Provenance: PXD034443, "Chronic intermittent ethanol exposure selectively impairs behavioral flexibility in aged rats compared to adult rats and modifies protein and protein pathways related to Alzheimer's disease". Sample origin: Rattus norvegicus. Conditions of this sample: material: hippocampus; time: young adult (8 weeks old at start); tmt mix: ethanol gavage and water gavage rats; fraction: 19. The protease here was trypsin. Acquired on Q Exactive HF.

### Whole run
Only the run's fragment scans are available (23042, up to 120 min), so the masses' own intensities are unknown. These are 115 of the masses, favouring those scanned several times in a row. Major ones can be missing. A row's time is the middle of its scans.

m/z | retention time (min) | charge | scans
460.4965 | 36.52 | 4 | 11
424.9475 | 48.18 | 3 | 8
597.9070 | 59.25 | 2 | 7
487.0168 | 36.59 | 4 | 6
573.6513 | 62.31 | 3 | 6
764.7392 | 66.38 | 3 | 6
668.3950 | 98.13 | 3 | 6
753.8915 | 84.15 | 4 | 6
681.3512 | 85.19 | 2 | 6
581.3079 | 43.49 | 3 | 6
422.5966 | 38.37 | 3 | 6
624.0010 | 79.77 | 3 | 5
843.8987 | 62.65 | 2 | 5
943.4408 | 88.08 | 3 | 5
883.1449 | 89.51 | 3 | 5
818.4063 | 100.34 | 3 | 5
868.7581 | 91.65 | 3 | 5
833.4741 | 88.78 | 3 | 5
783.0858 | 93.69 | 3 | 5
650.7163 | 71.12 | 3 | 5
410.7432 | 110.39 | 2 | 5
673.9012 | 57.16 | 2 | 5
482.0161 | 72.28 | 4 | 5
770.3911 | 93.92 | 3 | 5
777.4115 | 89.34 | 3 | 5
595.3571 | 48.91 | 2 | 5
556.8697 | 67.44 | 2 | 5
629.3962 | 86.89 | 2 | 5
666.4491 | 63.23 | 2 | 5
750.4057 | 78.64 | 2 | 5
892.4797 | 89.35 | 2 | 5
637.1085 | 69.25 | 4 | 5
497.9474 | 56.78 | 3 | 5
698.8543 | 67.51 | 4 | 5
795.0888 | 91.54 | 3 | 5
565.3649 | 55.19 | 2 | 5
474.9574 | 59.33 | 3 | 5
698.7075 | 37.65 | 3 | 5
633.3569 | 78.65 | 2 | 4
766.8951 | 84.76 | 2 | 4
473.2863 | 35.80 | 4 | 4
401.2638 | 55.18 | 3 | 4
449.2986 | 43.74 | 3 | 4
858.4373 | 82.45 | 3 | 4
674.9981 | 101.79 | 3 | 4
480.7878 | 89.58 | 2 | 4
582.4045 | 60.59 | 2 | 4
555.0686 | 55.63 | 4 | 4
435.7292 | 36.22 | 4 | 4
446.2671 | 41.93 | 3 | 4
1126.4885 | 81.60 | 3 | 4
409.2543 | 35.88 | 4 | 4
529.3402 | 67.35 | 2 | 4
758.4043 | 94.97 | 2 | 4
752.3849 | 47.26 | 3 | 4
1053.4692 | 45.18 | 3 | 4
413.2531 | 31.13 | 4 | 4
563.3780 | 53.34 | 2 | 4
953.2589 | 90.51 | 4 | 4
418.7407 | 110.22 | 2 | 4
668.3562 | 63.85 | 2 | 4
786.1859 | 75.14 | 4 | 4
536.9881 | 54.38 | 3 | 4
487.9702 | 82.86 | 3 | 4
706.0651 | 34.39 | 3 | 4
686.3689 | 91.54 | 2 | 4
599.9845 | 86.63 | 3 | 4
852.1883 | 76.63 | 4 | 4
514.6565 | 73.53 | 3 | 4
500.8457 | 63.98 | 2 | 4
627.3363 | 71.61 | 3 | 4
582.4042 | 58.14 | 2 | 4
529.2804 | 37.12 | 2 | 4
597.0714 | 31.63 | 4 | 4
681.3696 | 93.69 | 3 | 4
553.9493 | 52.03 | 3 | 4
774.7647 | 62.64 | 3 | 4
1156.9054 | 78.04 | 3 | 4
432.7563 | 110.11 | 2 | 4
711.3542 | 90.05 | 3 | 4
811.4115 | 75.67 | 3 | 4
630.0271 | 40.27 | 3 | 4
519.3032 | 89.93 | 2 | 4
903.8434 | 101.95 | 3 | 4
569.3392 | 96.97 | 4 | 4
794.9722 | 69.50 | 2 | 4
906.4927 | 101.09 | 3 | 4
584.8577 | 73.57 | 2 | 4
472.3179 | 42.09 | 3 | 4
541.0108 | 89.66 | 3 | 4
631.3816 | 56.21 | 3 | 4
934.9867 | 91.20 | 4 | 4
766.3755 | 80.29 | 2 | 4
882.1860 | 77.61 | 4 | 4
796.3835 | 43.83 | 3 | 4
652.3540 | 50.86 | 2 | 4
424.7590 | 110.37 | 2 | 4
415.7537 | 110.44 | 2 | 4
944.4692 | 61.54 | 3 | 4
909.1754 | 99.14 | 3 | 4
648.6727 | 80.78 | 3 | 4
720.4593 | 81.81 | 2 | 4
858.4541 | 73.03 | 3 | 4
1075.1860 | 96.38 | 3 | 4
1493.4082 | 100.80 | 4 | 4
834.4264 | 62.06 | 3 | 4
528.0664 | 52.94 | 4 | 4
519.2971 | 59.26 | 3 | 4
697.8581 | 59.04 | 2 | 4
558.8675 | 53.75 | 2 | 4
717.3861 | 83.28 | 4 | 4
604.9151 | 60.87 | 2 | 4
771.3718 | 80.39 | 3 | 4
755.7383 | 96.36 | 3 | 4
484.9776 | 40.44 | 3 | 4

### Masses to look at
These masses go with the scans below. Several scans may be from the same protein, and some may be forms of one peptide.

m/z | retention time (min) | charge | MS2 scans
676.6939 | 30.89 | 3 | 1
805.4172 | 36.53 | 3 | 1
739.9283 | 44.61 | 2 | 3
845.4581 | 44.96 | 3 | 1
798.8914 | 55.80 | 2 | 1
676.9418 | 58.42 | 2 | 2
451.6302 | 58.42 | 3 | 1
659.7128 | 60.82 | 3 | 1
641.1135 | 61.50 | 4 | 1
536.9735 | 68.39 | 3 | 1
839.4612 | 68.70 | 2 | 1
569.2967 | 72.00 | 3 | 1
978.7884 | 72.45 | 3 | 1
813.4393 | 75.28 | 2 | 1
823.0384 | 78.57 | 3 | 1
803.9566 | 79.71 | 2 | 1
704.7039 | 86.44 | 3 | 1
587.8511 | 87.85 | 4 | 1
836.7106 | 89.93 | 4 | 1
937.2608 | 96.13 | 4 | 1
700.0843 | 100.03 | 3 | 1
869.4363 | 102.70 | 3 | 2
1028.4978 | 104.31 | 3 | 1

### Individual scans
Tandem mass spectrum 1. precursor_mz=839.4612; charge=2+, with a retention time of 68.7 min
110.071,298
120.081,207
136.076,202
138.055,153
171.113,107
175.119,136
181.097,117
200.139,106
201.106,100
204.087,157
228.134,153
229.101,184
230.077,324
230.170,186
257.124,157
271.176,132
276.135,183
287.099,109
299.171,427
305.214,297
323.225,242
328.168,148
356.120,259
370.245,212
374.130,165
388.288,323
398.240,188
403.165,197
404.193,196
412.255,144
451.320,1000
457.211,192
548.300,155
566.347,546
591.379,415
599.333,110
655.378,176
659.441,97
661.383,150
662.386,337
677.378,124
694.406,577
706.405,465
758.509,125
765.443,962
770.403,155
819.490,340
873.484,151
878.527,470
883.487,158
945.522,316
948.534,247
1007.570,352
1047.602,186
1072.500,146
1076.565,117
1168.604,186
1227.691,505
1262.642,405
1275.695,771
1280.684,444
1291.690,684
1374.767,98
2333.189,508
Best hit: VAAGVLC(cam)ELAQDK(tmtpro) 98%
Source protein: Junction plakoglobin (Jup, Q6P0K8) (or a close relative)
Assigned peaks:
m/z 451.320: y1
m/z 566.347: y2
m/z 694.406: y3
m/z 765.443: y4
m/z 878.527: y5
m/z 1007.570: y6
m/z 1280.684: y8
m/z 171.113: b2
m/z 299.171: b4
m/z 398.240: b5
m/z 677.378: y3-NH3
m/z 271.176: a4
m/z 370.245: a5
m/z 228.134: internal AGV
m/z 403.165: internal LC(cam)E
m/z 305.214: intact tag

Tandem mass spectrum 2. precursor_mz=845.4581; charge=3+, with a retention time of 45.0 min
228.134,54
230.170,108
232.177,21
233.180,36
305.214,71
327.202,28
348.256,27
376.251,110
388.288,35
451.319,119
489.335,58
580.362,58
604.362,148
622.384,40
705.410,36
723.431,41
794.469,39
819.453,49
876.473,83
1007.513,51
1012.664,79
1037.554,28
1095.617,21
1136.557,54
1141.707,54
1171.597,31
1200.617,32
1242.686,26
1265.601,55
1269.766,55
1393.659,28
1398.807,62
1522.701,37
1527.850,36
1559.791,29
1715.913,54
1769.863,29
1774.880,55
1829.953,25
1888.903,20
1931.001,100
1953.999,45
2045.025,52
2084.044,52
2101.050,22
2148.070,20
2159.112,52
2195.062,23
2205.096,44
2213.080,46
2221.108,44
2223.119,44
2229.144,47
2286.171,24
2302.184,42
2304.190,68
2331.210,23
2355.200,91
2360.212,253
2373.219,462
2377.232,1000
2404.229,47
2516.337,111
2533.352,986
Best hit: (tmtpro)-AIDTNGMEEQEK(tmtpro)EK(tmtpro) 99%
Source protein: EFR3 homolog A (Efr3a, A0ABK0LXL3)
Assigned peaks:
m/z 451.319: y1
m/z 580.362: y2
m/z 1012.664: y3
m/z 1141.707: y4
m/z 1269.766: y5
m/z 1398.807: y6
m/z 1527.850: y7
m/z 1715.913: y9
m/z 1829.953: y10
m/z 1931.001: y11
m/z 2159.112: y13
m/z 376.251: b1
m/z 489.335: b2
m/z 604.362: b3
m/z 705.410: b4
m/z 819.453: b5
m/z 876.473: b6
m/z 1007.513: b7
m/z 1136.557: b8
m/z 1265.601: b9
m/z 1393.659: b10
m/z 1522.701: b11
m/z 2084.044: b13
m/z 348.256: a1
m/z 305.214: intact tag

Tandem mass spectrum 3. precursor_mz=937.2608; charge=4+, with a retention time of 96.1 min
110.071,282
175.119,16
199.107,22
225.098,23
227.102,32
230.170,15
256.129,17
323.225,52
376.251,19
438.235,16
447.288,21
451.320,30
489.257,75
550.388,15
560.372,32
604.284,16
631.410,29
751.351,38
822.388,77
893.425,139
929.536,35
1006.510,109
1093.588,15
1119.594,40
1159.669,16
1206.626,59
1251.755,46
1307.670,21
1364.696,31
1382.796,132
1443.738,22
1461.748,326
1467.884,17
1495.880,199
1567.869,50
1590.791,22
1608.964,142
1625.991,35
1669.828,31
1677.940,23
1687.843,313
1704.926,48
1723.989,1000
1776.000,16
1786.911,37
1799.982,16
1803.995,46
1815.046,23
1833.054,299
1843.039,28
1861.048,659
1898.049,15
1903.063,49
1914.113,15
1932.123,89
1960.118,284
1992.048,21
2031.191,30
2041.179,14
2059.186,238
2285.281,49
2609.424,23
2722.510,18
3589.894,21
Best hit: none found

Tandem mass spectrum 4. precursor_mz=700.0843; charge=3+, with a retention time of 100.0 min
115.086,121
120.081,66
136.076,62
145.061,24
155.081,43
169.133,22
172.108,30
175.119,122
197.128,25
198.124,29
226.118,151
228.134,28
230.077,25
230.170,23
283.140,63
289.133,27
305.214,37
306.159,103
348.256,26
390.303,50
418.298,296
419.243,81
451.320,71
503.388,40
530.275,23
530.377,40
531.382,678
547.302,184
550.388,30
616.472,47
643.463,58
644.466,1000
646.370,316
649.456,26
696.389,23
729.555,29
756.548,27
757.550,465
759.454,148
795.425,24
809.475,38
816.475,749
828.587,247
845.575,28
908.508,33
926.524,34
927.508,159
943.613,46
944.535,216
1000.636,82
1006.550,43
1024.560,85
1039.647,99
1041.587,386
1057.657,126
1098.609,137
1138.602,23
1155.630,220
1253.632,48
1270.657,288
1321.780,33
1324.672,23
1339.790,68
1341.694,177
Best hit: (tmtpro)-LIILAN(deam)GGPQGLVQIMR 99%
Source protein: Junction plakoglobin (Jup, Q6P0K8)
Assigned peaks:
m/z 175.119: y1
m/z 306.159: y2
m/z 419.243: y3
m/z 547.302: y4
m/z 646.370: y5
m/z 759.454: y6
m/z 816.475: y7
m/z 944.535: y8
m/z 1041.587: y9
m/z 1098.609: y10
m/z 1155.630: y11
m/z 1270.657: y12
m/z 1341.694: y13
m/z 418.298: b1
m/z 531.382: b2
m/z 644.466: b3
m/z 757.550: b4
m/z 828.587: b5
m/z 943.613: b6
m/z 1000.636: b7
m/z 1057.657: b8
m/z 1339.790: b11
m/z 289.133: y2-NH3
m/z 530.275: y4-NH3
m/z 927.508: y8-NH3
m/z 1024.560: y9-NH3
m/z 1138.602: y11-NH3
m/z 1253.632: y12-NH3
m/z 1324.672: y13-NH3
m/z 1039.647: b8-H2O
m/z 1321.780: b11-H2O
m/z 390.303: a1
m/z 503.388: a2
m/z 616.472: a3
m/z 729.555: a4
m/z 155.081: internal GP
m/z 198.124: internal PQ-CO
m/z 226.118: internal PQ
m/z 228.134: internal VQ
m/z 230.077: internal N(deam)GG
m/z 283.140: internal GPQ
m/z 305.214: intact tag

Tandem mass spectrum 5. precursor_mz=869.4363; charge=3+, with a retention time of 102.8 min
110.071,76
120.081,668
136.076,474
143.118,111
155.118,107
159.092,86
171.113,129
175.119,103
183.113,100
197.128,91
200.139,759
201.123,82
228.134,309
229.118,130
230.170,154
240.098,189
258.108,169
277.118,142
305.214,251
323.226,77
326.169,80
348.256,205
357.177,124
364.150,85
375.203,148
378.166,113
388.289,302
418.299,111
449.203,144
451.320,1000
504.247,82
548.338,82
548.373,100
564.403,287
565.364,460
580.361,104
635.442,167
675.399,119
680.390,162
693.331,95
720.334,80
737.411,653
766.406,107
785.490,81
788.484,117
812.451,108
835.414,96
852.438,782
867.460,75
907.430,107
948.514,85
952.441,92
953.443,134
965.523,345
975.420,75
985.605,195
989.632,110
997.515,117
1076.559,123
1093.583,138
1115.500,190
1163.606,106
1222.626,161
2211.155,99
Best hit: NIFESFVDYVAVEQLDGDNK(tmtpro) 99%
Source protein: Ubiquitin carboxyl-terminal hydrolase 7 (Usp7, Q4VSI4)
Assigned peaks:
m/z 451.320: y1
m/z 565.364: y2
m/z 680.390: y3
m/z 737.411: y4
m/z 852.438: y5
m/z 965.523: y6
m/z 1093.583: y7
m/z 1222.626: y8
m/z 228.134: b2
m/z 375.203: b3
m/z 504.247: b4
m/z 952.441: b8
m/z 1115.500: b9
m/z 548.338: y2-NH3
m/z 835.414: y5-NH3
m/z 1076.559: y7-NH3
m/z 720.334: b6-H2O
m/z 200.139: a2
m/z 143.118: internal VA-CO
m/z 171.113: internal VA
m/z 201.123: internal VE-CO
m/z 229.118: internal VE
m/z 240.098: internal EQ-H2O
m/z 258.108: internal EQ
m/z 277.118: internal FE
m/z 357.177: internal VEQ
m/z 364.150: internal FES
m/z 378.166: internal VDY
m/z 449.203: internal SFVD
m/z 120.081: imm(F)
m/z 136.076: imm(Y)
m/z 305.214: intact tag

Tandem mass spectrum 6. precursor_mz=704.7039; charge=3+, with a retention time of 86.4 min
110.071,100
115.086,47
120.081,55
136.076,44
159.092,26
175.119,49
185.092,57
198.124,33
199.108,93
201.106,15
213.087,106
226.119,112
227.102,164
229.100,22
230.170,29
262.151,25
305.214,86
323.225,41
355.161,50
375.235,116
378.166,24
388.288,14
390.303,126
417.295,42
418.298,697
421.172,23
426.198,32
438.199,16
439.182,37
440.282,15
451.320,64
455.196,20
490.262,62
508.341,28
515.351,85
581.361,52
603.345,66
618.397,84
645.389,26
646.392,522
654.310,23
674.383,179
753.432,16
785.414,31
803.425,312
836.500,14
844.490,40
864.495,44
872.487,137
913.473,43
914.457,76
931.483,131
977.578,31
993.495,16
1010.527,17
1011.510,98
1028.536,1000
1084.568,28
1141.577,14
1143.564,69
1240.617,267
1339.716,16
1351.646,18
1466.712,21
Best hit: (tmtpro)-IPMPEPDPQEALDLSR 99%
Source protein: F-box protein 27 (AABR07002848.1, A0ABK0LC94)
Assigned peaks:
m/z 175.119: y1
m/z 262.151: y2
m/z 375.235: y3
m/z 490.262: y4
m/z 603.345: y5
m/z 674.383: y6
m/z 803.425: y7
m/z 931.483: y8
m/z 1028.536: y9
m/z 1143.564: y10
m/z 1240.617: y11
m/z 1466.712: y13
m/z 418.298: b1
m/z 515.351: b2
m/z 646.392: b3
m/z 872.487: b5
m/z 1084.568: b7
m/z 785.414: y7-H2O
m/z 913.473: y8-H2O
m/z 914.457: y8-NH3
m/z 1010.527: y9-H2O
m/z 1011.510: y9-NH3
m/z 1351.646: y12-H2O
m/z 390.303: a1
m/z 618.397: a3
m/z 844.490: a5
m/z 185.092: internal PD-CO
m/z 198.124: internal PQ-CO
m/z 199.108: internal PE-CO
m/z 201.106: internal PM-CO
m/z 213.087: internal PD
m/z 226.119: internal PQ
m/z 227.102: internal PE
m/z 229.100: internal PM
m/z 355.161: internal PQE
m/z 426.198: internal PQEA
m/z 438.199: internal PDPQ
m/z 439.182: internal PEPD
m/z 455.196: internal PMPE
m/z 654.310: internal PQEALD
m/z 305.214: intact tag

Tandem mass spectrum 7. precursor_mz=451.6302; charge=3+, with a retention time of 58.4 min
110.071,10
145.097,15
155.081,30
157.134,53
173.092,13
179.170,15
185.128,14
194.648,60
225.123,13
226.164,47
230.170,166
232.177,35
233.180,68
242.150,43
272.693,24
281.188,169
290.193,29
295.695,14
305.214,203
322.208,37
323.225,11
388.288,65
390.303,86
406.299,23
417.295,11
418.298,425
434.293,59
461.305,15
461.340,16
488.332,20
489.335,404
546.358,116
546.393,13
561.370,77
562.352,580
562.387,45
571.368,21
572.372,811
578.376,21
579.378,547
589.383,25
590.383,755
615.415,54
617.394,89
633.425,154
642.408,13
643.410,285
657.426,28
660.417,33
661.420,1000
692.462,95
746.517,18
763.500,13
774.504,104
Best hit: (tmtpro)-LATALQK(tmtpro) 99%
Source protein: Tropomyosin alpha-3 chain (Tpm3, Q63610) (or a close relative)
Assigned peaks:
m/z 226.164: y1++
m/z 579.378: y2
m/z 290.193: y2++
m/z 692.462: y3
m/z 763.500: y4
m/z 418.298: b1
m/z 489.335: b2
m/z 590.383: b3
m/z 661.420: b4
m/z 774.504: b5
m/z 434.293: y1-NH3
m/z 561.370: y2-H2O
m/z 562.352: y2-NH3
m/z 572.372: b3-H2O
m/z 643.410: b4-H2O
m/z 390.303: a1
m/z 461.340: a2
m/z 562.387: a3
m/z 633.425: a4
m/z 145.097: internal AT-CO
m/z 155.081: internal AT-H2O
m/z 157.134: internal AL-CO
m/z 173.092: internal AT
m/z 185.128: internal AL
m/z 242.150: internal LQ
m/z 305.214: intact tag

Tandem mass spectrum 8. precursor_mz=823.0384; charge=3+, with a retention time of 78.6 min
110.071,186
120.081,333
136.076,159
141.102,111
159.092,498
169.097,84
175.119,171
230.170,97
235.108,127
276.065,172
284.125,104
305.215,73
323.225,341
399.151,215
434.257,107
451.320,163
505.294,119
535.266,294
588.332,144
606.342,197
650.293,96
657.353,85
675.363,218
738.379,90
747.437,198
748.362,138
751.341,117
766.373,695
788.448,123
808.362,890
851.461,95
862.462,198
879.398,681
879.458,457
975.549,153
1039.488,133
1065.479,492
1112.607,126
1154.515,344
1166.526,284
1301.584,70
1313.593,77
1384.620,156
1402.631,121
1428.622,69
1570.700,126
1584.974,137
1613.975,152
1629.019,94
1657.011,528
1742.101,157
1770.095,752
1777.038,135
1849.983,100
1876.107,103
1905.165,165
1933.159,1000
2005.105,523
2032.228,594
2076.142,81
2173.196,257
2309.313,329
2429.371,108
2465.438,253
Best hit: (tmtpro)-EATC(cam)IC(cam)DFTWAGTDC(cam)SIR 99%
Source protein: ADAM metallopeptidase domain 23 (Adam23, A0A8I6AMQ9)
Assigned peaks:
m/z 175.119: y1
m/z 535.266: y4
m/z 650.293: y5
m/z 751.341: y6
m/z 808.362: y7
m/z 879.398: y8
m/z 1065.479: y9
m/z 1166.526: y10
m/z 1313.593: y11
m/z 1428.622: y12
m/z 434.257: b1
m/z 505.294: b2
m/z 606.342: b3
m/z 766.373: b4
m/z 879.458: b5
m/z 1039.488: b6
m/z 1154.515: b7
m/z 1301.584: b8
m/z 1402.631: b9
m/z 588.332: b3-H2O
m/z 748.362: b4-H2O
m/z 1384.620: b9-H2O
m/z 1570.700: b10-H2O
m/z 738.379: a4
m/z 851.461: a5
m/z 276.065: internal C(cam)D
m/z 120.081: imm(F)
m/z 159.092: imm(W)
m/z 305.215: intact tag

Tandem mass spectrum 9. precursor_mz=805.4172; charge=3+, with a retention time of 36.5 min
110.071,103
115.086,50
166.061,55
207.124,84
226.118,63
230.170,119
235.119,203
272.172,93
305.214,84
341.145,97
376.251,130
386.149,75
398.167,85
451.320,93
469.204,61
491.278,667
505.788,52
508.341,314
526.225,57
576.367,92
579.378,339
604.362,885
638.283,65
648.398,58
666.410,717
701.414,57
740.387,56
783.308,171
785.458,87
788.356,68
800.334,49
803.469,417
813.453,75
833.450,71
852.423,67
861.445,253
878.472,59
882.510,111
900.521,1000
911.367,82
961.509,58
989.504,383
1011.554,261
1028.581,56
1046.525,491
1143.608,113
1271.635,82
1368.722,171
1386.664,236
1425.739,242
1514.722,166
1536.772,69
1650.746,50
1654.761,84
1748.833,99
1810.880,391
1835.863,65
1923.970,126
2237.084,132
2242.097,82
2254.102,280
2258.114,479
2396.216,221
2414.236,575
Best hit: (tmtpro)-ADLPC(cam)QGPQDQPHSAGK(tmtpro) 99%
Source protein: Sorbin and SH3 domain containing 1 (Sorbs1, A0ABK0LDC1)
Assigned peaks:
m/z 451.320: y1
m/z 508.341: y2
m/z 579.378: y3
m/z 666.410: y4
m/z 803.469: y5
m/z 900.521: y6
m/z 1028.581: y7
m/z 1143.608: y8
m/z 1368.722: y10
m/z 1425.739: y11
m/z 1810.880: y14
m/z 1923.970: y15
m/z 376.251: b1
m/z 491.278: b2
m/z 604.362: b3
m/z 701.414: b4
m/z 861.445: b5
m/z 989.504: b6
m/z 1046.525: b7
m/z 1271.635: b9
m/z 1386.664: b10
m/z 1514.722: b11
m/z 1748.833: b13
m/z 1835.863: b14
m/z 648.398: y4-H2O
m/z 785.458: y5-H2O
m/z 882.510: y6-H2O
m/z 1011.554: y7-NH3
m/z 505.788: y7-H2O++
m/z 1536.772: y12-NH3
m/z 576.367: a3
m/z 833.450: a5
m/z 961.509: a6
m/z 2414.236: parent
m/z 207.124: internal PH-CO
m/z 226.118: internal PQ
m/z 235.119: internal PH
m/z 341.145: internal PQD
m/z 386.149: internal PC(cam)Q
m/z 398.167: internal GPQD
m/z 469.204: internal PQDQ
m/z 110.071: imm(H)
m/z 305.214: intact tag

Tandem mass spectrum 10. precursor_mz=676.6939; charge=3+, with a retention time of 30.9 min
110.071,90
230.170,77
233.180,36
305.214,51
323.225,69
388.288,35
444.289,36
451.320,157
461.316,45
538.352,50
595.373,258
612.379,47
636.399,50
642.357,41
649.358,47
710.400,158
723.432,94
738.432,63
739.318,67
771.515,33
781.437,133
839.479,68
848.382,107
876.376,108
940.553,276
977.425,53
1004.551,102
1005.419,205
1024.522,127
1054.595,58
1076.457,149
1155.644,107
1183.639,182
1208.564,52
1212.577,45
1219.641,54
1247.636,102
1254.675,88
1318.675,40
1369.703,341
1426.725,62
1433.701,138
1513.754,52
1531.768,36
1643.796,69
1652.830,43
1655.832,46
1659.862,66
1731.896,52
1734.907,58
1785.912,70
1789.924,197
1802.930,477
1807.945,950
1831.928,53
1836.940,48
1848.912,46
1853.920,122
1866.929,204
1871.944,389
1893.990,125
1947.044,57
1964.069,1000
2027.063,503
Best hit: (tmtpro)-RPAM(ox)LDNEADGSK(tmtpro) 99%
Source protein: Ubiquitin carboxyl-terminal hydrolase 7 (Usp7, Q4VSI4)
Assigned peaks:
m/z 451.320: y1
m/z 538.352: y2
m/z 595.373: y3
m/z 710.400: y4
m/z 781.437: y5
m/z 1024.522: y7
m/z 461.316: b1
m/z 1004.551: b6
m/z 1247.636: b8
m/z 1318.675: b9
m/z 1433.701: b10
m/z 612.379: b3-NH3
m/z 940.553: b6-CH4SO
m/z 1054.595: b7-CH4SO
m/z 1183.639: b8-CH4SO
m/z 1254.675: b9-CH4SO
m/z 1369.703: b10-CH4SO
m/z 1426.725: b11-CH4SO
m/z 1513.754: b12-CH4SO
m/z 1219.641: a8
m/z 305.214: intact tag

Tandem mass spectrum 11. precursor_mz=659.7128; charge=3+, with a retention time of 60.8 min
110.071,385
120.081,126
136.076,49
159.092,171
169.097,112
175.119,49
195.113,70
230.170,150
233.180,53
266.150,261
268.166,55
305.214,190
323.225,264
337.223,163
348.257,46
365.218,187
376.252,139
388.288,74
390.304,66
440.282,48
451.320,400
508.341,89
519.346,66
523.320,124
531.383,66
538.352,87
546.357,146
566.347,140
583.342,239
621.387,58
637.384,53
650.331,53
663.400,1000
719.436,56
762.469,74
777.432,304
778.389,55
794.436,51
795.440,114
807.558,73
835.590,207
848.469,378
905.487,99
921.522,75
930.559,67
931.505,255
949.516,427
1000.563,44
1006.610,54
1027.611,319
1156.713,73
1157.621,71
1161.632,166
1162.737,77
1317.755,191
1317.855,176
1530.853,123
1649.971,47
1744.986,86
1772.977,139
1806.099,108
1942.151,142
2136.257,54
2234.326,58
Best hit: (tmtpro)-ITEEATPPAVPDK(tmtpro) isolated at M+1 99%
Source protein: Nucleoporin 214 (Nup214, D4ACK1)
Assigned peaks:
m/z 451.320: y1
m/z 566.347: y2
m/z 663.400: y3
m/z 762.469: y4
m/z 930.559: y6
m/z 1027.611: y7
m/z 519.346: b2
m/z 777.432: b4
m/z 848.469: b5
m/z 949.516: b6
m/z 931.505: b6-H2O
m/z 390.304: a1
m/z 921.522: a6
m/z 266.150: internal PPA
m/z 268.166: internal PAV
m/z 365.218: internal PPAV
m/z 305.214: intact tag

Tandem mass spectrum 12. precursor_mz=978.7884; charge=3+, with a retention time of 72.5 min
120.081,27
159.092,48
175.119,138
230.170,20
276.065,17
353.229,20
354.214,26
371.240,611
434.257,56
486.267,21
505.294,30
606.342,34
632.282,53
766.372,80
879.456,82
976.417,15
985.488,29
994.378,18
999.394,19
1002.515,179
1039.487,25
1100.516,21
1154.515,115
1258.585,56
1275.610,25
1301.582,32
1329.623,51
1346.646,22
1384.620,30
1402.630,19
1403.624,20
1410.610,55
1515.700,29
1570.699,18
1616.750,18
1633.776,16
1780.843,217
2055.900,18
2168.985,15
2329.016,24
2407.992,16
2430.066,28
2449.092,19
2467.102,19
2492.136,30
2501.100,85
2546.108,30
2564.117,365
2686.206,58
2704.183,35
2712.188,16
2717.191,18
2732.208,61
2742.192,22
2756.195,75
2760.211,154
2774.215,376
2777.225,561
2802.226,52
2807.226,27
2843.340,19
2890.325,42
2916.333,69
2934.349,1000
Compared with scan 8, this peptide measures about 467.25 Da heavier. Shared peaks include scan 8's b3, b4, b5, b6, b7, b8, b9 and y1. Moved by the same mass: scan 8's y4 to 1002.515 (y8 here), y7 to 1275.610 (y11 here), y8 to 1346.646 (y12 here), y10 to 1633.776 (y14 here), y11 to 1780.843 (y15 here).
Best hit: (tmtpro)-EATC(cam)IC(cam)DFTWAGTDC(cam)SIRDPVR 99%
Source protein: ADAM metallopeptidase domain 23 (Adam23, A0A8I6AMQ9)
Assigned peaks:
m/z 175.119: y1
m/z 371.240: y3
m/z 486.267: y4
m/z 1002.515: y8
m/z 1275.610: y11
m/z 1346.646: y12
m/z 1633.776: y14
m/z 1780.843: y15
m/z 2055.900: y17
m/z 2168.985: y18
m/z 2329.016: y19
m/z 2430.066: y20
m/z 2501.100: y21
m/z 434.257: b1
m/z 505.294: b2
m/z 606.342: b3
m/z 766.372: b4
m/z 879.456: b5
m/z 1039.487: b6
m/z 1154.515: b7
m/z 1301.582: b8
m/z 1402.630: b9
m/z 2449.092: b18
m/z 2564.117: b19
m/z 353.229: y3-H2O
m/z 354.214: y3-NH3
m/z 985.488: y8-NH3
m/z 1100.516: y9-NH3
m/z 1258.585: y11-NH3
m/z 1329.623: y12-NH3
m/z 1515.700: y13-NH3
m/z 1616.750: y14-NH3
m/z 1384.620: b9-H2O
m/z 1570.699: b10-H2O
m/z 2546.108: b19-H2O
m/z 2934.349: parent
m/z 276.065: internal C(cam)D
m/z 120.081: imm(F)
m/z 159.092: imm(W)
m/z 1403.624: b9 isotope

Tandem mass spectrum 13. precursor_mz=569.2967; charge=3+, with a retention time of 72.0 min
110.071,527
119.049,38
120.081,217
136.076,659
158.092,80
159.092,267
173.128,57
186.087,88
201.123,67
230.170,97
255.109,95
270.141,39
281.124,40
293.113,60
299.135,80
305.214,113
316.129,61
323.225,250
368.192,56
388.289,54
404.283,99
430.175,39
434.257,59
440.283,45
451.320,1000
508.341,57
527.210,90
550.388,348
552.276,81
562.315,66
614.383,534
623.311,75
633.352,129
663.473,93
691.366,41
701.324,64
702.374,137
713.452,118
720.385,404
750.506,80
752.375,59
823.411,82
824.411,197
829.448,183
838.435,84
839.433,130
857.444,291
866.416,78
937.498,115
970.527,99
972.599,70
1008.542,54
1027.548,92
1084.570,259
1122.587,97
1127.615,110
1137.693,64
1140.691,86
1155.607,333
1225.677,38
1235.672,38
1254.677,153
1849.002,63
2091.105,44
Best hit: NASLWEYEVYK(tmtpro) 99%
Source protein: Vacuolar protein sorting-associated protein 41 homolog (Vps41, A0A8I5ZWM9)
Assigned peaks:
m/z 451.320: y1
m/z 614.383: y2
m/z 713.452: y3
m/z 186.087: b2
m/z 701.324: b6
m/z 255.109: b3-H2O
m/z 368.192: b4-H2O
m/z 158.092: a2
m/z 136.076: imm(Y)
m/z 159.092: imm(W)
m/z 305.214: intact tag

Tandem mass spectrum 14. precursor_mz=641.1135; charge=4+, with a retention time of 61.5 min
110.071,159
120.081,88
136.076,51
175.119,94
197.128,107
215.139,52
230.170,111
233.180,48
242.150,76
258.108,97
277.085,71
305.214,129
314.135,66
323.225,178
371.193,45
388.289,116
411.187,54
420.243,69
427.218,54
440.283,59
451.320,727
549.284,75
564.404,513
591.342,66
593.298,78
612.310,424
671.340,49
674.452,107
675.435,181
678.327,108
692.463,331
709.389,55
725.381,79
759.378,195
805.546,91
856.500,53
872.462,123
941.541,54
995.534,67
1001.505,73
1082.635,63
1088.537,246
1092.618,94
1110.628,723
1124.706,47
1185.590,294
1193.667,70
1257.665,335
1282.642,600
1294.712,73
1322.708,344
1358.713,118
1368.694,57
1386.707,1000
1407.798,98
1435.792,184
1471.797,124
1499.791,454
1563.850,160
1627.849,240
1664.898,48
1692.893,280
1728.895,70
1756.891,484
Best hit: (tmtpro)-DEEK(tmtpro)M(ox)ELQEIQLK(tmtpro) 50%; or (tmtpro)-DEEK(tmtpro)M(ox)EIQEIQLK(tmtpro) 50%
Source protein: Tropomyosin alpha-3 chain (Tpm3, Q63610) (or a close relative)
Assigned peaks for the leading candidate:
m/z 451.320: y1
m/z 564.404: y2
m/z 692.463: y3
m/z 805.546: y4
m/z 420.243: b1
m/z 549.284: b2
m/z 678.327: b3
m/z 1110.628: b4
m/z 1257.665: b5
m/z 1386.707: b6
m/z 1499.791: b7
m/z 1627.849: b8
m/z 1756.891: b9
m/z 674.452: y3-H2O
m/z 675.435: y3-NH3
m/z 1092.618: b4-H2O
m/z 1193.667: b5-CH4SO
m/z 1322.708: b6-CH4SO
m/z 1368.694: b6-H2O
m/z 1435.792: b7-CH4SO
m/z 1563.850: b8-CH4SO
m/z 1692.893: b9-CH4SO
m/z 1082.635: a4
m/z 1358.713: a6
m/z 1471.797: a7
m/z 1728.895: a9
m/z 242.150: internal LQ
m/z 258.108: internal QE
m/z 277.085: internal M(ox)E
m/z 371.193: internal ELQ
m/z 709.389: internal EK(tmtpro)M(ox)
m/z 305.214: intact tag

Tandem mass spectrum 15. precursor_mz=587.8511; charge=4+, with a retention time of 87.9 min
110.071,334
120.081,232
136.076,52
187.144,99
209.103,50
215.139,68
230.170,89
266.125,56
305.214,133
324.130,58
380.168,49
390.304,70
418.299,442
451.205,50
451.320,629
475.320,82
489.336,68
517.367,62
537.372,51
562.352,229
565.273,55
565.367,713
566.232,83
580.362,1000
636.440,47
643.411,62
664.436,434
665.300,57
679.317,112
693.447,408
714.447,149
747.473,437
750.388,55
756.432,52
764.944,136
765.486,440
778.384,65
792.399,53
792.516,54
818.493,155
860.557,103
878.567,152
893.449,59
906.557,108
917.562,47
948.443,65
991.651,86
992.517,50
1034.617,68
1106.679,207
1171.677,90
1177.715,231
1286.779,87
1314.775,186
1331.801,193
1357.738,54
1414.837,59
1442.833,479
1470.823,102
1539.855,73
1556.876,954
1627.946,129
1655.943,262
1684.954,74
Best hit: (tmtpro)-LFVTLLDAHQNVIEK(tmtpro) 99%
Source protein: F-box protein 27 (AABR07002848.1, A0ABK0LC94)
Assigned peaks:
m/z 451.320: y1
m/z 580.362: y2
m/z 693.447: y3
m/z 792.516: y4
m/z 906.557: y5
m/z 1034.617: y6
m/z 1171.677: y7
m/z 1357.738: y9
m/z 1470.823: y10
m/z 1684.954: y12
m/z 418.299: b1
m/z 565.367: b2
m/z 664.436: b3
m/z 765.486: b4
m/z 878.567: b5
m/z 991.651: b6
m/z 1106.679: b7
m/z 1177.715: b8
m/z 1314.775: b9
m/z 1442.833: b10
m/z 1556.876: b11
m/z 1655.943: b12
m/z 562.352: y2-H2O
m/z 747.473: b4-H2O
m/z 860.557: b5-H2O
m/z 1539.855: b11-NH3
m/z 390.304: a1
m/z 537.372: a2
m/z 636.440: a3
m/z 1286.779: a9
m/z 1414.837: a10
m/z 1627.946: a12
m/z 187.144: internal TL-CO
m/z 209.103: internal AH
m/z 215.139: internal TL
m/z 266.125: internal HQ
m/z 324.130: internal DAH
m/z 380.168: internal HQN
m/z 451.205: internal AHQN
m/z 110.071: imm(H)
m/z 120.081: imm(F)
m/z 305.214: intact tag

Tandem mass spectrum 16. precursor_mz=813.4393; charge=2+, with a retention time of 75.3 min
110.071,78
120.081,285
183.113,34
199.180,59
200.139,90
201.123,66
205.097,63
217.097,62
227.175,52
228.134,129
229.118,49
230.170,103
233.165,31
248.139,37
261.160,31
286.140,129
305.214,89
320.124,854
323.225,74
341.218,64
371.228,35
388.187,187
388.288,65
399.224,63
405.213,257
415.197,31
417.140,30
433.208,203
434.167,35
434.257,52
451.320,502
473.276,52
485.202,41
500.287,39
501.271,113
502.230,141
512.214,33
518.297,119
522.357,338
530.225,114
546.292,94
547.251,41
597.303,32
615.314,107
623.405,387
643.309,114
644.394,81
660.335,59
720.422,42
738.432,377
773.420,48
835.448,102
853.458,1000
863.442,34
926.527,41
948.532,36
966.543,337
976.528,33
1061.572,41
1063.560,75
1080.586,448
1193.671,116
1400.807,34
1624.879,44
Best hit: FGDLLNIDDTAK(tmtpro) 99%
Source protein: Sorbin and SH3 domain containing 1 (Sorbs1, A0ABK0LDC1)
Assigned peaks:
m/z 451.320: y1
m/z 522.357: y2
m/z 623.405: y3
m/z 738.432: y4
m/z 853.458: y5
m/z 966.543: y6
m/z 1080.586: y7
m/z 1193.671: y8
m/z 205.097: b2
m/z 320.124: b3
m/z 433.208: b4
m/z 546.292: b5
m/z 660.335: b6
m/z 773.420: b7
m/z 720.422: y4-H2O
m/z 835.448: y5-H2O
m/z 948.532: y6-H2O
m/z 1063.560: y7-NH3
m/z 415.197: b4-H2O
m/z 643.309: b6-NH3
m/z 405.213: a4
m/z 518.297: a5
m/z 199.180: internal LL-CO
m/z 200.139: internal LN-CO
m/z 201.123: internal DL-CO
m/z 227.175: internal LL
m/z 228.134: internal LN
m/z 229.118: internal DL
m/z 286.140: internal GDL
m/z 341.218: internal LLN
m/z 399.224: internal GDLL
m/z 120.081: imm(F)
m/z 305.214: intact tag

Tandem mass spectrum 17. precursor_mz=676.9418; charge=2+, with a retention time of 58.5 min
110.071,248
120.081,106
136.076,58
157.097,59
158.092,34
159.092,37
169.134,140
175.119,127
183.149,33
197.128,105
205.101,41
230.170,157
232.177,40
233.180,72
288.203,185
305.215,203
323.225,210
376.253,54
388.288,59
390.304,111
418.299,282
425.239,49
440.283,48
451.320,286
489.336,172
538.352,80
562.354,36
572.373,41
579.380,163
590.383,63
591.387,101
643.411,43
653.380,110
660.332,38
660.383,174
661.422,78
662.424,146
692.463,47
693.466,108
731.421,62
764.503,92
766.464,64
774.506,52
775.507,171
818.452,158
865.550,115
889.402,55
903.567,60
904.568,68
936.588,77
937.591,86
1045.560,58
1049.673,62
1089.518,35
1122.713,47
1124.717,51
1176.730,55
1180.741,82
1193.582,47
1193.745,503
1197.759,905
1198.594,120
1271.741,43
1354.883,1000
The same neutral mass as scan 7, at another charge and at about the same time. Shared peaks include scan 7's b1, b2, b3, b4, b5, y2 and y3.
Best hit: (tmtpro)-LATALQK(tmtpro) 99%
Source protein: Tropomyosin alpha-3 chain (Tpm3, Q63610) (or a close relative)
Assigned peaks:
m/z 451.320: y1
m/z 579.380: y2
m/z 692.463: y3
m/z 418.299: b1
m/z 489.336: b2
m/z 590.383: b3
m/z 661.422: b4
m/z 774.506: b5
m/z 562.354: y2-NH3
m/z 572.373: b3-H2O
m/z 643.411: b4-H2O
m/z 390.304: a1
m/z 305.215: intact tag

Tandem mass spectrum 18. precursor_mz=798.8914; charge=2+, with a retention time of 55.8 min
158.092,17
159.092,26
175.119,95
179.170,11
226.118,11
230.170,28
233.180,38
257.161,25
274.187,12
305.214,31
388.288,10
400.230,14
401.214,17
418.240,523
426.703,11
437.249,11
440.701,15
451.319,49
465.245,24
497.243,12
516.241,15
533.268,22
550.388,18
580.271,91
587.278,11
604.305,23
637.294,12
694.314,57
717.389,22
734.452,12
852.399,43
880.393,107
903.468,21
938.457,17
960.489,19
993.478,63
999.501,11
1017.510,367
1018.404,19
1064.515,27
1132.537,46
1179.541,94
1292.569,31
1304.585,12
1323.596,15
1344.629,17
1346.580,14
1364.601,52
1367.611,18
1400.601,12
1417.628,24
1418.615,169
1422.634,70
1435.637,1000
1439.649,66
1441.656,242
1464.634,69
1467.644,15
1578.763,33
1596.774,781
Best hit: (tmtpro)-C(cam)DGGWLADGSVR 99%
Source protein: Hyaluronan and proteoglycan link protein 2 (Hapln2, Q9ESM2)
Assigned peaks:
m/z 175.119: y1
m/z 274.187: y2
m/z 418.240: y4
m/z 533.268: y5
m/z 604.305: y6
m/z 717.389: y7
m/z 903.468: y8
m/z 960.489: y9
m/z 1017.510: y10
m/z 1132.537: y11
m/z 465.245: b1
m/z 580.271: b2
m/z 637.294: b3
m/z 694.314: b4
m/z 880.393: b5
m/z 993.478: b6
m/z 1064.515: b7
m/z 1179.541: b8
m/z 1323.596: b10
m/z 158.092: y1-NH3
m/z 257.161: y2-NH3
m/z 400.230: y4-H2O
m/z 401.214: y4-NH3
m/z 516.241: y5-NH3
m/z 587.278: y6-NH3
m/z 999.501: y10-H2O
m/z 437.249: a1
m/z 852.399: a5
m/z 1596.774: parent
m/z 159.092: imm(W)
m/z 305.214: intact tag

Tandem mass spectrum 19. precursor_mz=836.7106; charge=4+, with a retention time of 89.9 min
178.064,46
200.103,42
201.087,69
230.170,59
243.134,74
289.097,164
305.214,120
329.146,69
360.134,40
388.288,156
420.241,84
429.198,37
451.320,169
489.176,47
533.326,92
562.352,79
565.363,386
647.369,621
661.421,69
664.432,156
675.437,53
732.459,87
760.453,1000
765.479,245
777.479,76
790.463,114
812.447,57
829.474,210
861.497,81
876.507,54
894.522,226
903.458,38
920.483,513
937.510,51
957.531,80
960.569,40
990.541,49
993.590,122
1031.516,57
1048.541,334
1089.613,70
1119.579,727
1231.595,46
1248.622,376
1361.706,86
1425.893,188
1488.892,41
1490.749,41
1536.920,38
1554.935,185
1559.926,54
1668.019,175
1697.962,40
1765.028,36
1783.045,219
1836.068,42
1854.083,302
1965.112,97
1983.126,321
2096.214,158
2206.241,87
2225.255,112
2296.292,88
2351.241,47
Best hit: (tmtpro)-DLNLC(cam)QAELEADLEK(tmtpro)VETVNK(tmtpro) 99%
Source protein: Sorbin and SH3 domain containing 1 (Sorbs1, A0ABK0LDC1)
Assigned peaks:
m/z 451.320: y1
m/z 565.363: y2
m/z 664.432: y3
m/z 765.479: y4
m/z 894.522: y5
m/z 993.590: y6
m/z 1425.893: y7
m/z 1554.935: y8
m/z 1668.019: y9
m/z 1783.045: y10
m/z 1854.083: y11
m/z 1983.126: y12
m/z 2096.214: y13
m/z 2225.255: y14
m/z 2296.292: y15
m/z 420.241: b1
m/z 533.326: b2
m/z 647.369: b3
m/z 760.453: b4
m/z 920.483: b5
m/z 1048.541: b6
m/z 1119.579: b7
m/z 1248.622: b8
m/z 1361.706: b9
m/z 1490.749: b10
m/z 2351.241: b15
m/z 876.507: y5-H2O
m/z 1536.920: y8-H2O
m/z 1765.028: y10-H2O
m/z 1836.068: y11-H2O
m/z 1965.112: y12-H2O
m/z 903.458: b5-NH3
m/z 1031.516: b6-NH3
m/z 1231.595: b8-NH3
m/z 732.459: a4
m/z 200.103: internal QA
m/z 201.087: internal AE
m/z 243.134: internal EL
m/z 289.097: internal C(cam)Q
m/z 329.146: internal QAE
m/z 360.134: internal C(cam)QA
m/z 429.198: internal LEAD
m/z 489.176: internal C(cam)QAE
m/z 562.352: internal EK(tmtpro)
m/z 661.421: internal EK(tmtpro)V
m/z 675.437: internal LEK(tmtpro)
m/z 790.463: internal DLEK(tmtpro)
m/z 305.214: intact tag

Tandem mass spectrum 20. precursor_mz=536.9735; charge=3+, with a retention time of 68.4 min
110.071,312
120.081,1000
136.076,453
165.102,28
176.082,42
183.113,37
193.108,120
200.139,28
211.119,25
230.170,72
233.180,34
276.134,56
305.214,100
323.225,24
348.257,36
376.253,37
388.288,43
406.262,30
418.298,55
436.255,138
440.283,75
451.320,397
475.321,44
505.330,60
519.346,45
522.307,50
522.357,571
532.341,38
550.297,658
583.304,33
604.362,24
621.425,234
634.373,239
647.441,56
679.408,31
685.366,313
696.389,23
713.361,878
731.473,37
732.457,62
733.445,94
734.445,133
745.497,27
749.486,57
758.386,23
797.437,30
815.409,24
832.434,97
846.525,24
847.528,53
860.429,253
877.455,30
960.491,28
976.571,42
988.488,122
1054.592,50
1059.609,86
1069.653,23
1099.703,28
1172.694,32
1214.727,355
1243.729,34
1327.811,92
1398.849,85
Best hit: (tmtpro)-MNYFQVAK(tmtpro) 99%
Source protein: Ubiquitin carboxyl-terminal hydrolase 7 (Usp7, Q4VSI4)
Assigned peaks:
m/z 451.320: y1
m/z 522.357: y2
m/z 621.425: y3
m/z 749.486: y4
m/z 1059.609: y6
m/z 436.255: b1
m/z 550.297: b2
m/z 713.361: b3
m/z 860.429: b4
m/z 988.488: b5
m/z 505.330: y2-NH3
m/z 731.473: y4-H2O
m/z 732.457: y4-NH3
m/z 522.307: a2
m/z 685.366: a3
m/z 832.434: a4
m/z 960.491: a5
m/z 276.134: internal FQ
m/z 120.081: imm(F)
m/z 136.076: imm(Y)
m/z 305.214: intact tag

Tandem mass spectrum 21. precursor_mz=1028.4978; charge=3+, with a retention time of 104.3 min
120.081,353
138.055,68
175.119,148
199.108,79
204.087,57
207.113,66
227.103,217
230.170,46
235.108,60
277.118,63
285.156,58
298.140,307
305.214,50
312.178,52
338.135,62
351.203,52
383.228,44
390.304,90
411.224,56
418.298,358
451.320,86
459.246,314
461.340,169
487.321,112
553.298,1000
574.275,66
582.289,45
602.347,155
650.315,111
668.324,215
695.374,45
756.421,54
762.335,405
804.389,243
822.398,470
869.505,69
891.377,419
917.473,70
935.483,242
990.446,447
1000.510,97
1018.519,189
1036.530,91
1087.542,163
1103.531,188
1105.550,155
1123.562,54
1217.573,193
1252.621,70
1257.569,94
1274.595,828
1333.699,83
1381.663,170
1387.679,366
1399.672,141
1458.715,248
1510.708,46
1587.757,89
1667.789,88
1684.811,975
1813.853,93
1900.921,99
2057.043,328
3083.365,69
Best hit: (tmtpro)-IC(triox)DPGLTAFEPEALGNLVEGMDFHR 80%
Source protein: Calcium/calmodulin-dependent protein kinase type II subunit delta (Camk2d, P15791), if the peptide is right
Assigned peaks:
m/z 175.119: y1
m/z 312.178: y2
m/z 459.246: y3
m/z 574.275: y4
m/z 762.335: y6
m/z 891.377: y7
m/z 990.446: y8
m/z 1103.531: y9
m/z 1217.573: y10
m/z 1274.595: y11
m/z 1387.679: y12
m/z 1458.715: y13
m/z 1587.757: y14
m/z 1684.811: y15
m/z 1813.853: y16
m/z 418.298: b1
m/z 1123.562: b8
m/z 1399.672: b10
m/z 1257.569: y11-NH3
m/z 1667.789: y15-NH3
m/z 1105.550: b8-H2O
m/z 1252.621: b9-H2O
m/z 1381.663: b10-H2O
m/z 390.304: a1
m/z 199.108: internal EP-CO
m/z 227.103: internal EP
m/z 277.118: internal FE
m/z 285.156: internal LGN
m/z 298.140: internal PEA
m/z 411.224: internal PEAL
m/z 582.289: internal PEALGN
m/z 120.081: imm(F)
m/z 305.214: intact tag

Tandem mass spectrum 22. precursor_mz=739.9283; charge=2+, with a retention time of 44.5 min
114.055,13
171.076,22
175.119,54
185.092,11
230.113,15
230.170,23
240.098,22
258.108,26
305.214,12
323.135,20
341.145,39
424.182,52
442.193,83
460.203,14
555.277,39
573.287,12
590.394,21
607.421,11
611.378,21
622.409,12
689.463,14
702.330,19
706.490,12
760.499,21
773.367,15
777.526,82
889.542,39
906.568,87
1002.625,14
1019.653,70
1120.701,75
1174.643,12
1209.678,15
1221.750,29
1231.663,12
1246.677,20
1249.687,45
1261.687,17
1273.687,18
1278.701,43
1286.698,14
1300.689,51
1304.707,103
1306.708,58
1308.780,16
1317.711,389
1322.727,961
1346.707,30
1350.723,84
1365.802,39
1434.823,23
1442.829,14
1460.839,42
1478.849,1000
Best hit: (ac)-AGSTTIEAVK(tmtpro)R 99%
Source protein: Tropomyosin alpha-3 chain (Tpm3, Q63610)
Assigned peaks:
m/z 175.119: y1
m/z 607.421: y2
m/z 706.490: y3
m/z 777.526: y4
m/z 906.568: y5
m/z 1019.653: y6
m/z 1120.701: y7
m/z 1221.750: y8
m/z 611.378: y8++
m/z 1308.780: y9
m/z 1365.802: y10
m/z 114.055: b1
m/z 171.076: b2
m/z 258.108: b3
m/z 460.203: b5
m/z 573.287: b6
m/z 702.330: b7
m/z 773.367: b8
m/z 590.394: y2-NH3
m/z 689.463: y3-NH3
m/z 760.499: y4-NH3
m/z 889.542: y5-NH3
m/z 1002.625: y6-NH3
m/z 240.098: b3-H2O
m/z 341.145: b4-H2O
m/z 442.193: b5-H2O
m/z 555.277: b6-H2O
m/z 230.113: a3
m/z 1478.849: parent
m/z 305.214: intact tag

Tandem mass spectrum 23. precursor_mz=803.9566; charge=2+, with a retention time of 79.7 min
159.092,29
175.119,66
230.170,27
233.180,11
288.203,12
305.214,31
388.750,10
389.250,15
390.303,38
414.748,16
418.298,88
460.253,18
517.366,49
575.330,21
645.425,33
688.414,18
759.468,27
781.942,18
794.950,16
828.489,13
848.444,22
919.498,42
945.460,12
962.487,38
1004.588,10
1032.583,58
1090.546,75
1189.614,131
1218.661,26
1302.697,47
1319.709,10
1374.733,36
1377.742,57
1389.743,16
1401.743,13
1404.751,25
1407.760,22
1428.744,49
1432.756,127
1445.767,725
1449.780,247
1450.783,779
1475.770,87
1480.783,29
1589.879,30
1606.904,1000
Best hit: (tmtpro)-LVQNC(cam)LWTLR 99%
Source protein: Junction plakoglobin (Jup, Q6P0K8) (or a close relative)
Assigned peaks:
m/z 175.119: y1
m/z 288.203: y2
m/z 389.250: y3
m/z 575.330: y4
m/z 688.414: y5
m/z 848.444: y6
m/z 962.487: y7
m/z 1090.546: y8
m/z 1189.614: y9
m/z 418.298: b1
m/z 517.366: b2
m/z 645.425: b3
m/z 759.468: b4
m/z 919.498: b5
m/z 1032.583: b6
m/z 1218.661: b7
m/z 1319.709: b8
m/z 945.460: y7-NH3
m/z 390.303: a1
m/z 1004.588: a6
m/z 794.950: parent-H2O++
m/z 1606.904: parent
m/z 159.092: imm(W)
m/z 305.214: intact tag

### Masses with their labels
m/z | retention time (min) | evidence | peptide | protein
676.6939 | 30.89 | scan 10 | (tmtpro)-RPAM(ox)LDNEADGSK(tmtpro) | Usp7
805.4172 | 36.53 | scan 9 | (tmtpro)-ADLPC(cam)QGPQDQPHSAGK(tmtpro) | Sorbs1
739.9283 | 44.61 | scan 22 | (ac)-AGSTTIEAVK(tmtpro)R | Tpm3
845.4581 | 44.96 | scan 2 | (tmtpro)-AIDTNGMEEQEK(tmtpro)EK(tmtpro) | Efr3a
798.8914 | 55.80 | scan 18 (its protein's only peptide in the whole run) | (tmtpro)-C(cam)DGGWLADGSVR | Hapln2 (rests on one peptide)
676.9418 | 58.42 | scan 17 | (tmtpro)-LATALQK(tmtpro) | Tpm3 (or a close relative)
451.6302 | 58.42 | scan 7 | (tmtpro)-LATALQK(tmtpro) | Tpm3 (or a close relative)
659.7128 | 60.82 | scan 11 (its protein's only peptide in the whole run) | (tmtpro)-ITEEATPPAVPDK(tmtpro) isolated at M+1 | Nup214 (rests on one peptide)
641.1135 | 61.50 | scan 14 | (tmtpro)-DEEK(tmtpro)M(ox)ELQEIQLK(tmtpro) (I or L uncertain) | Tpm3 (or a close relative)
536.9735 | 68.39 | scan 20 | (tmtpro)-MNYFQVAK(tmtpro) | Usp7
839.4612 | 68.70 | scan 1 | VAAGVLC(cam)ELAQDK(tmtpro) | Jup (or a close relative)
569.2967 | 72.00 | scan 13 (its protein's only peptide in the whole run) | NASLWEYEVYK(tmtpro) | Vps41 (rests on one peptide)
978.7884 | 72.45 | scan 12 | (tmtpro)-EATC(cam)IC(cam)DFTWAGTDC(cam)SIRDPVR | Adam23
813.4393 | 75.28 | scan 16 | FGDLLNIDDTAK(tmtpro) | Sorbs1
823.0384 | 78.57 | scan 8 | (tmtpro)-EATC(cam)IC(cam)DFTWAGTDC(cam)SIR | Adam23
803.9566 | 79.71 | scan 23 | (tmtpro)-LVQNC(cam)LWTLR | Jup (or a close relative)
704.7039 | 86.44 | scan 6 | (tmtpro)-IPMPEPDPQEALDLSR | F-box protein 27 (A0ABK0LC94)
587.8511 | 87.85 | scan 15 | (tmtpro)-LFVTLLDAHQNVIEK(tmtpro) | F-box protein 27 (A0ABK0LC94)
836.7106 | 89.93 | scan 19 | (tmtpro)-DLNLC(cam)QAELEADLEK(tmtpro)VETVNK(tmtpro) | Sorbs1
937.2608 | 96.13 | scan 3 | not assigned | -
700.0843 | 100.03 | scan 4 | (tmtpro)-LIILAN(deam)GGPQGLVQIMR | Jup
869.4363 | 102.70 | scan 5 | NIFESFVDYVAVEQLDGDNK(tmtpro) | Usp7
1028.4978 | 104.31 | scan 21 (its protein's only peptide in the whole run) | (tmtpro)-IC(triox)DPGLTAFEPEALGNLVEGMDFHR (uncertain) | Camk2d, if the peptide is right (rests on one peptide)

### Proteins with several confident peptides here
- Scans 1, 4 and 23: 3 peptides of Junction plakoglobin (Jup, Q6P0K8). These scans cover residues 304-320, 368-377 and 603-615 of its 745 residues. 2 of the peptides could also come from a close relative.
- Scans 5, 10 and 20: 3 peptides of Ubiquitin carboxyl-terminal hydrolase 7 (Usp7, Q4VSI4). These scans cover residues 360-379, 635-647 and 818-825 of its 1103 residues.
- Scans 6 and 15: 2 peptides of F-box protein 27 (AABR07002848.1, A0ABK0LC94). These scans cover residues 68-83 and 259-273 of its 338 residues.
- Scans 7, 14, 17 and 22: 3 peptides of Tropomyosin alpha-3 chain (Tpm3, Q63610). These scans cover residues 2-12, 70-76 and 101-113 of its 248 residues. 2 of the peptides could also come from a close relative.
- Scans 8 and 12: 2 peptides of ADAM metallopeptidase domain 23 (Adam23, A0A8I6AMQ9). These scans cover residues 750-771 of its 879 residues.
- Scans 9, 16 and 19: 3 peptides of Sorbin and SH3 domain containing 1 (Sorbs1, A0ABK0LDC1). These scans cover residues 436-456, 946-962 and 1095-1106 of its 1623 residues.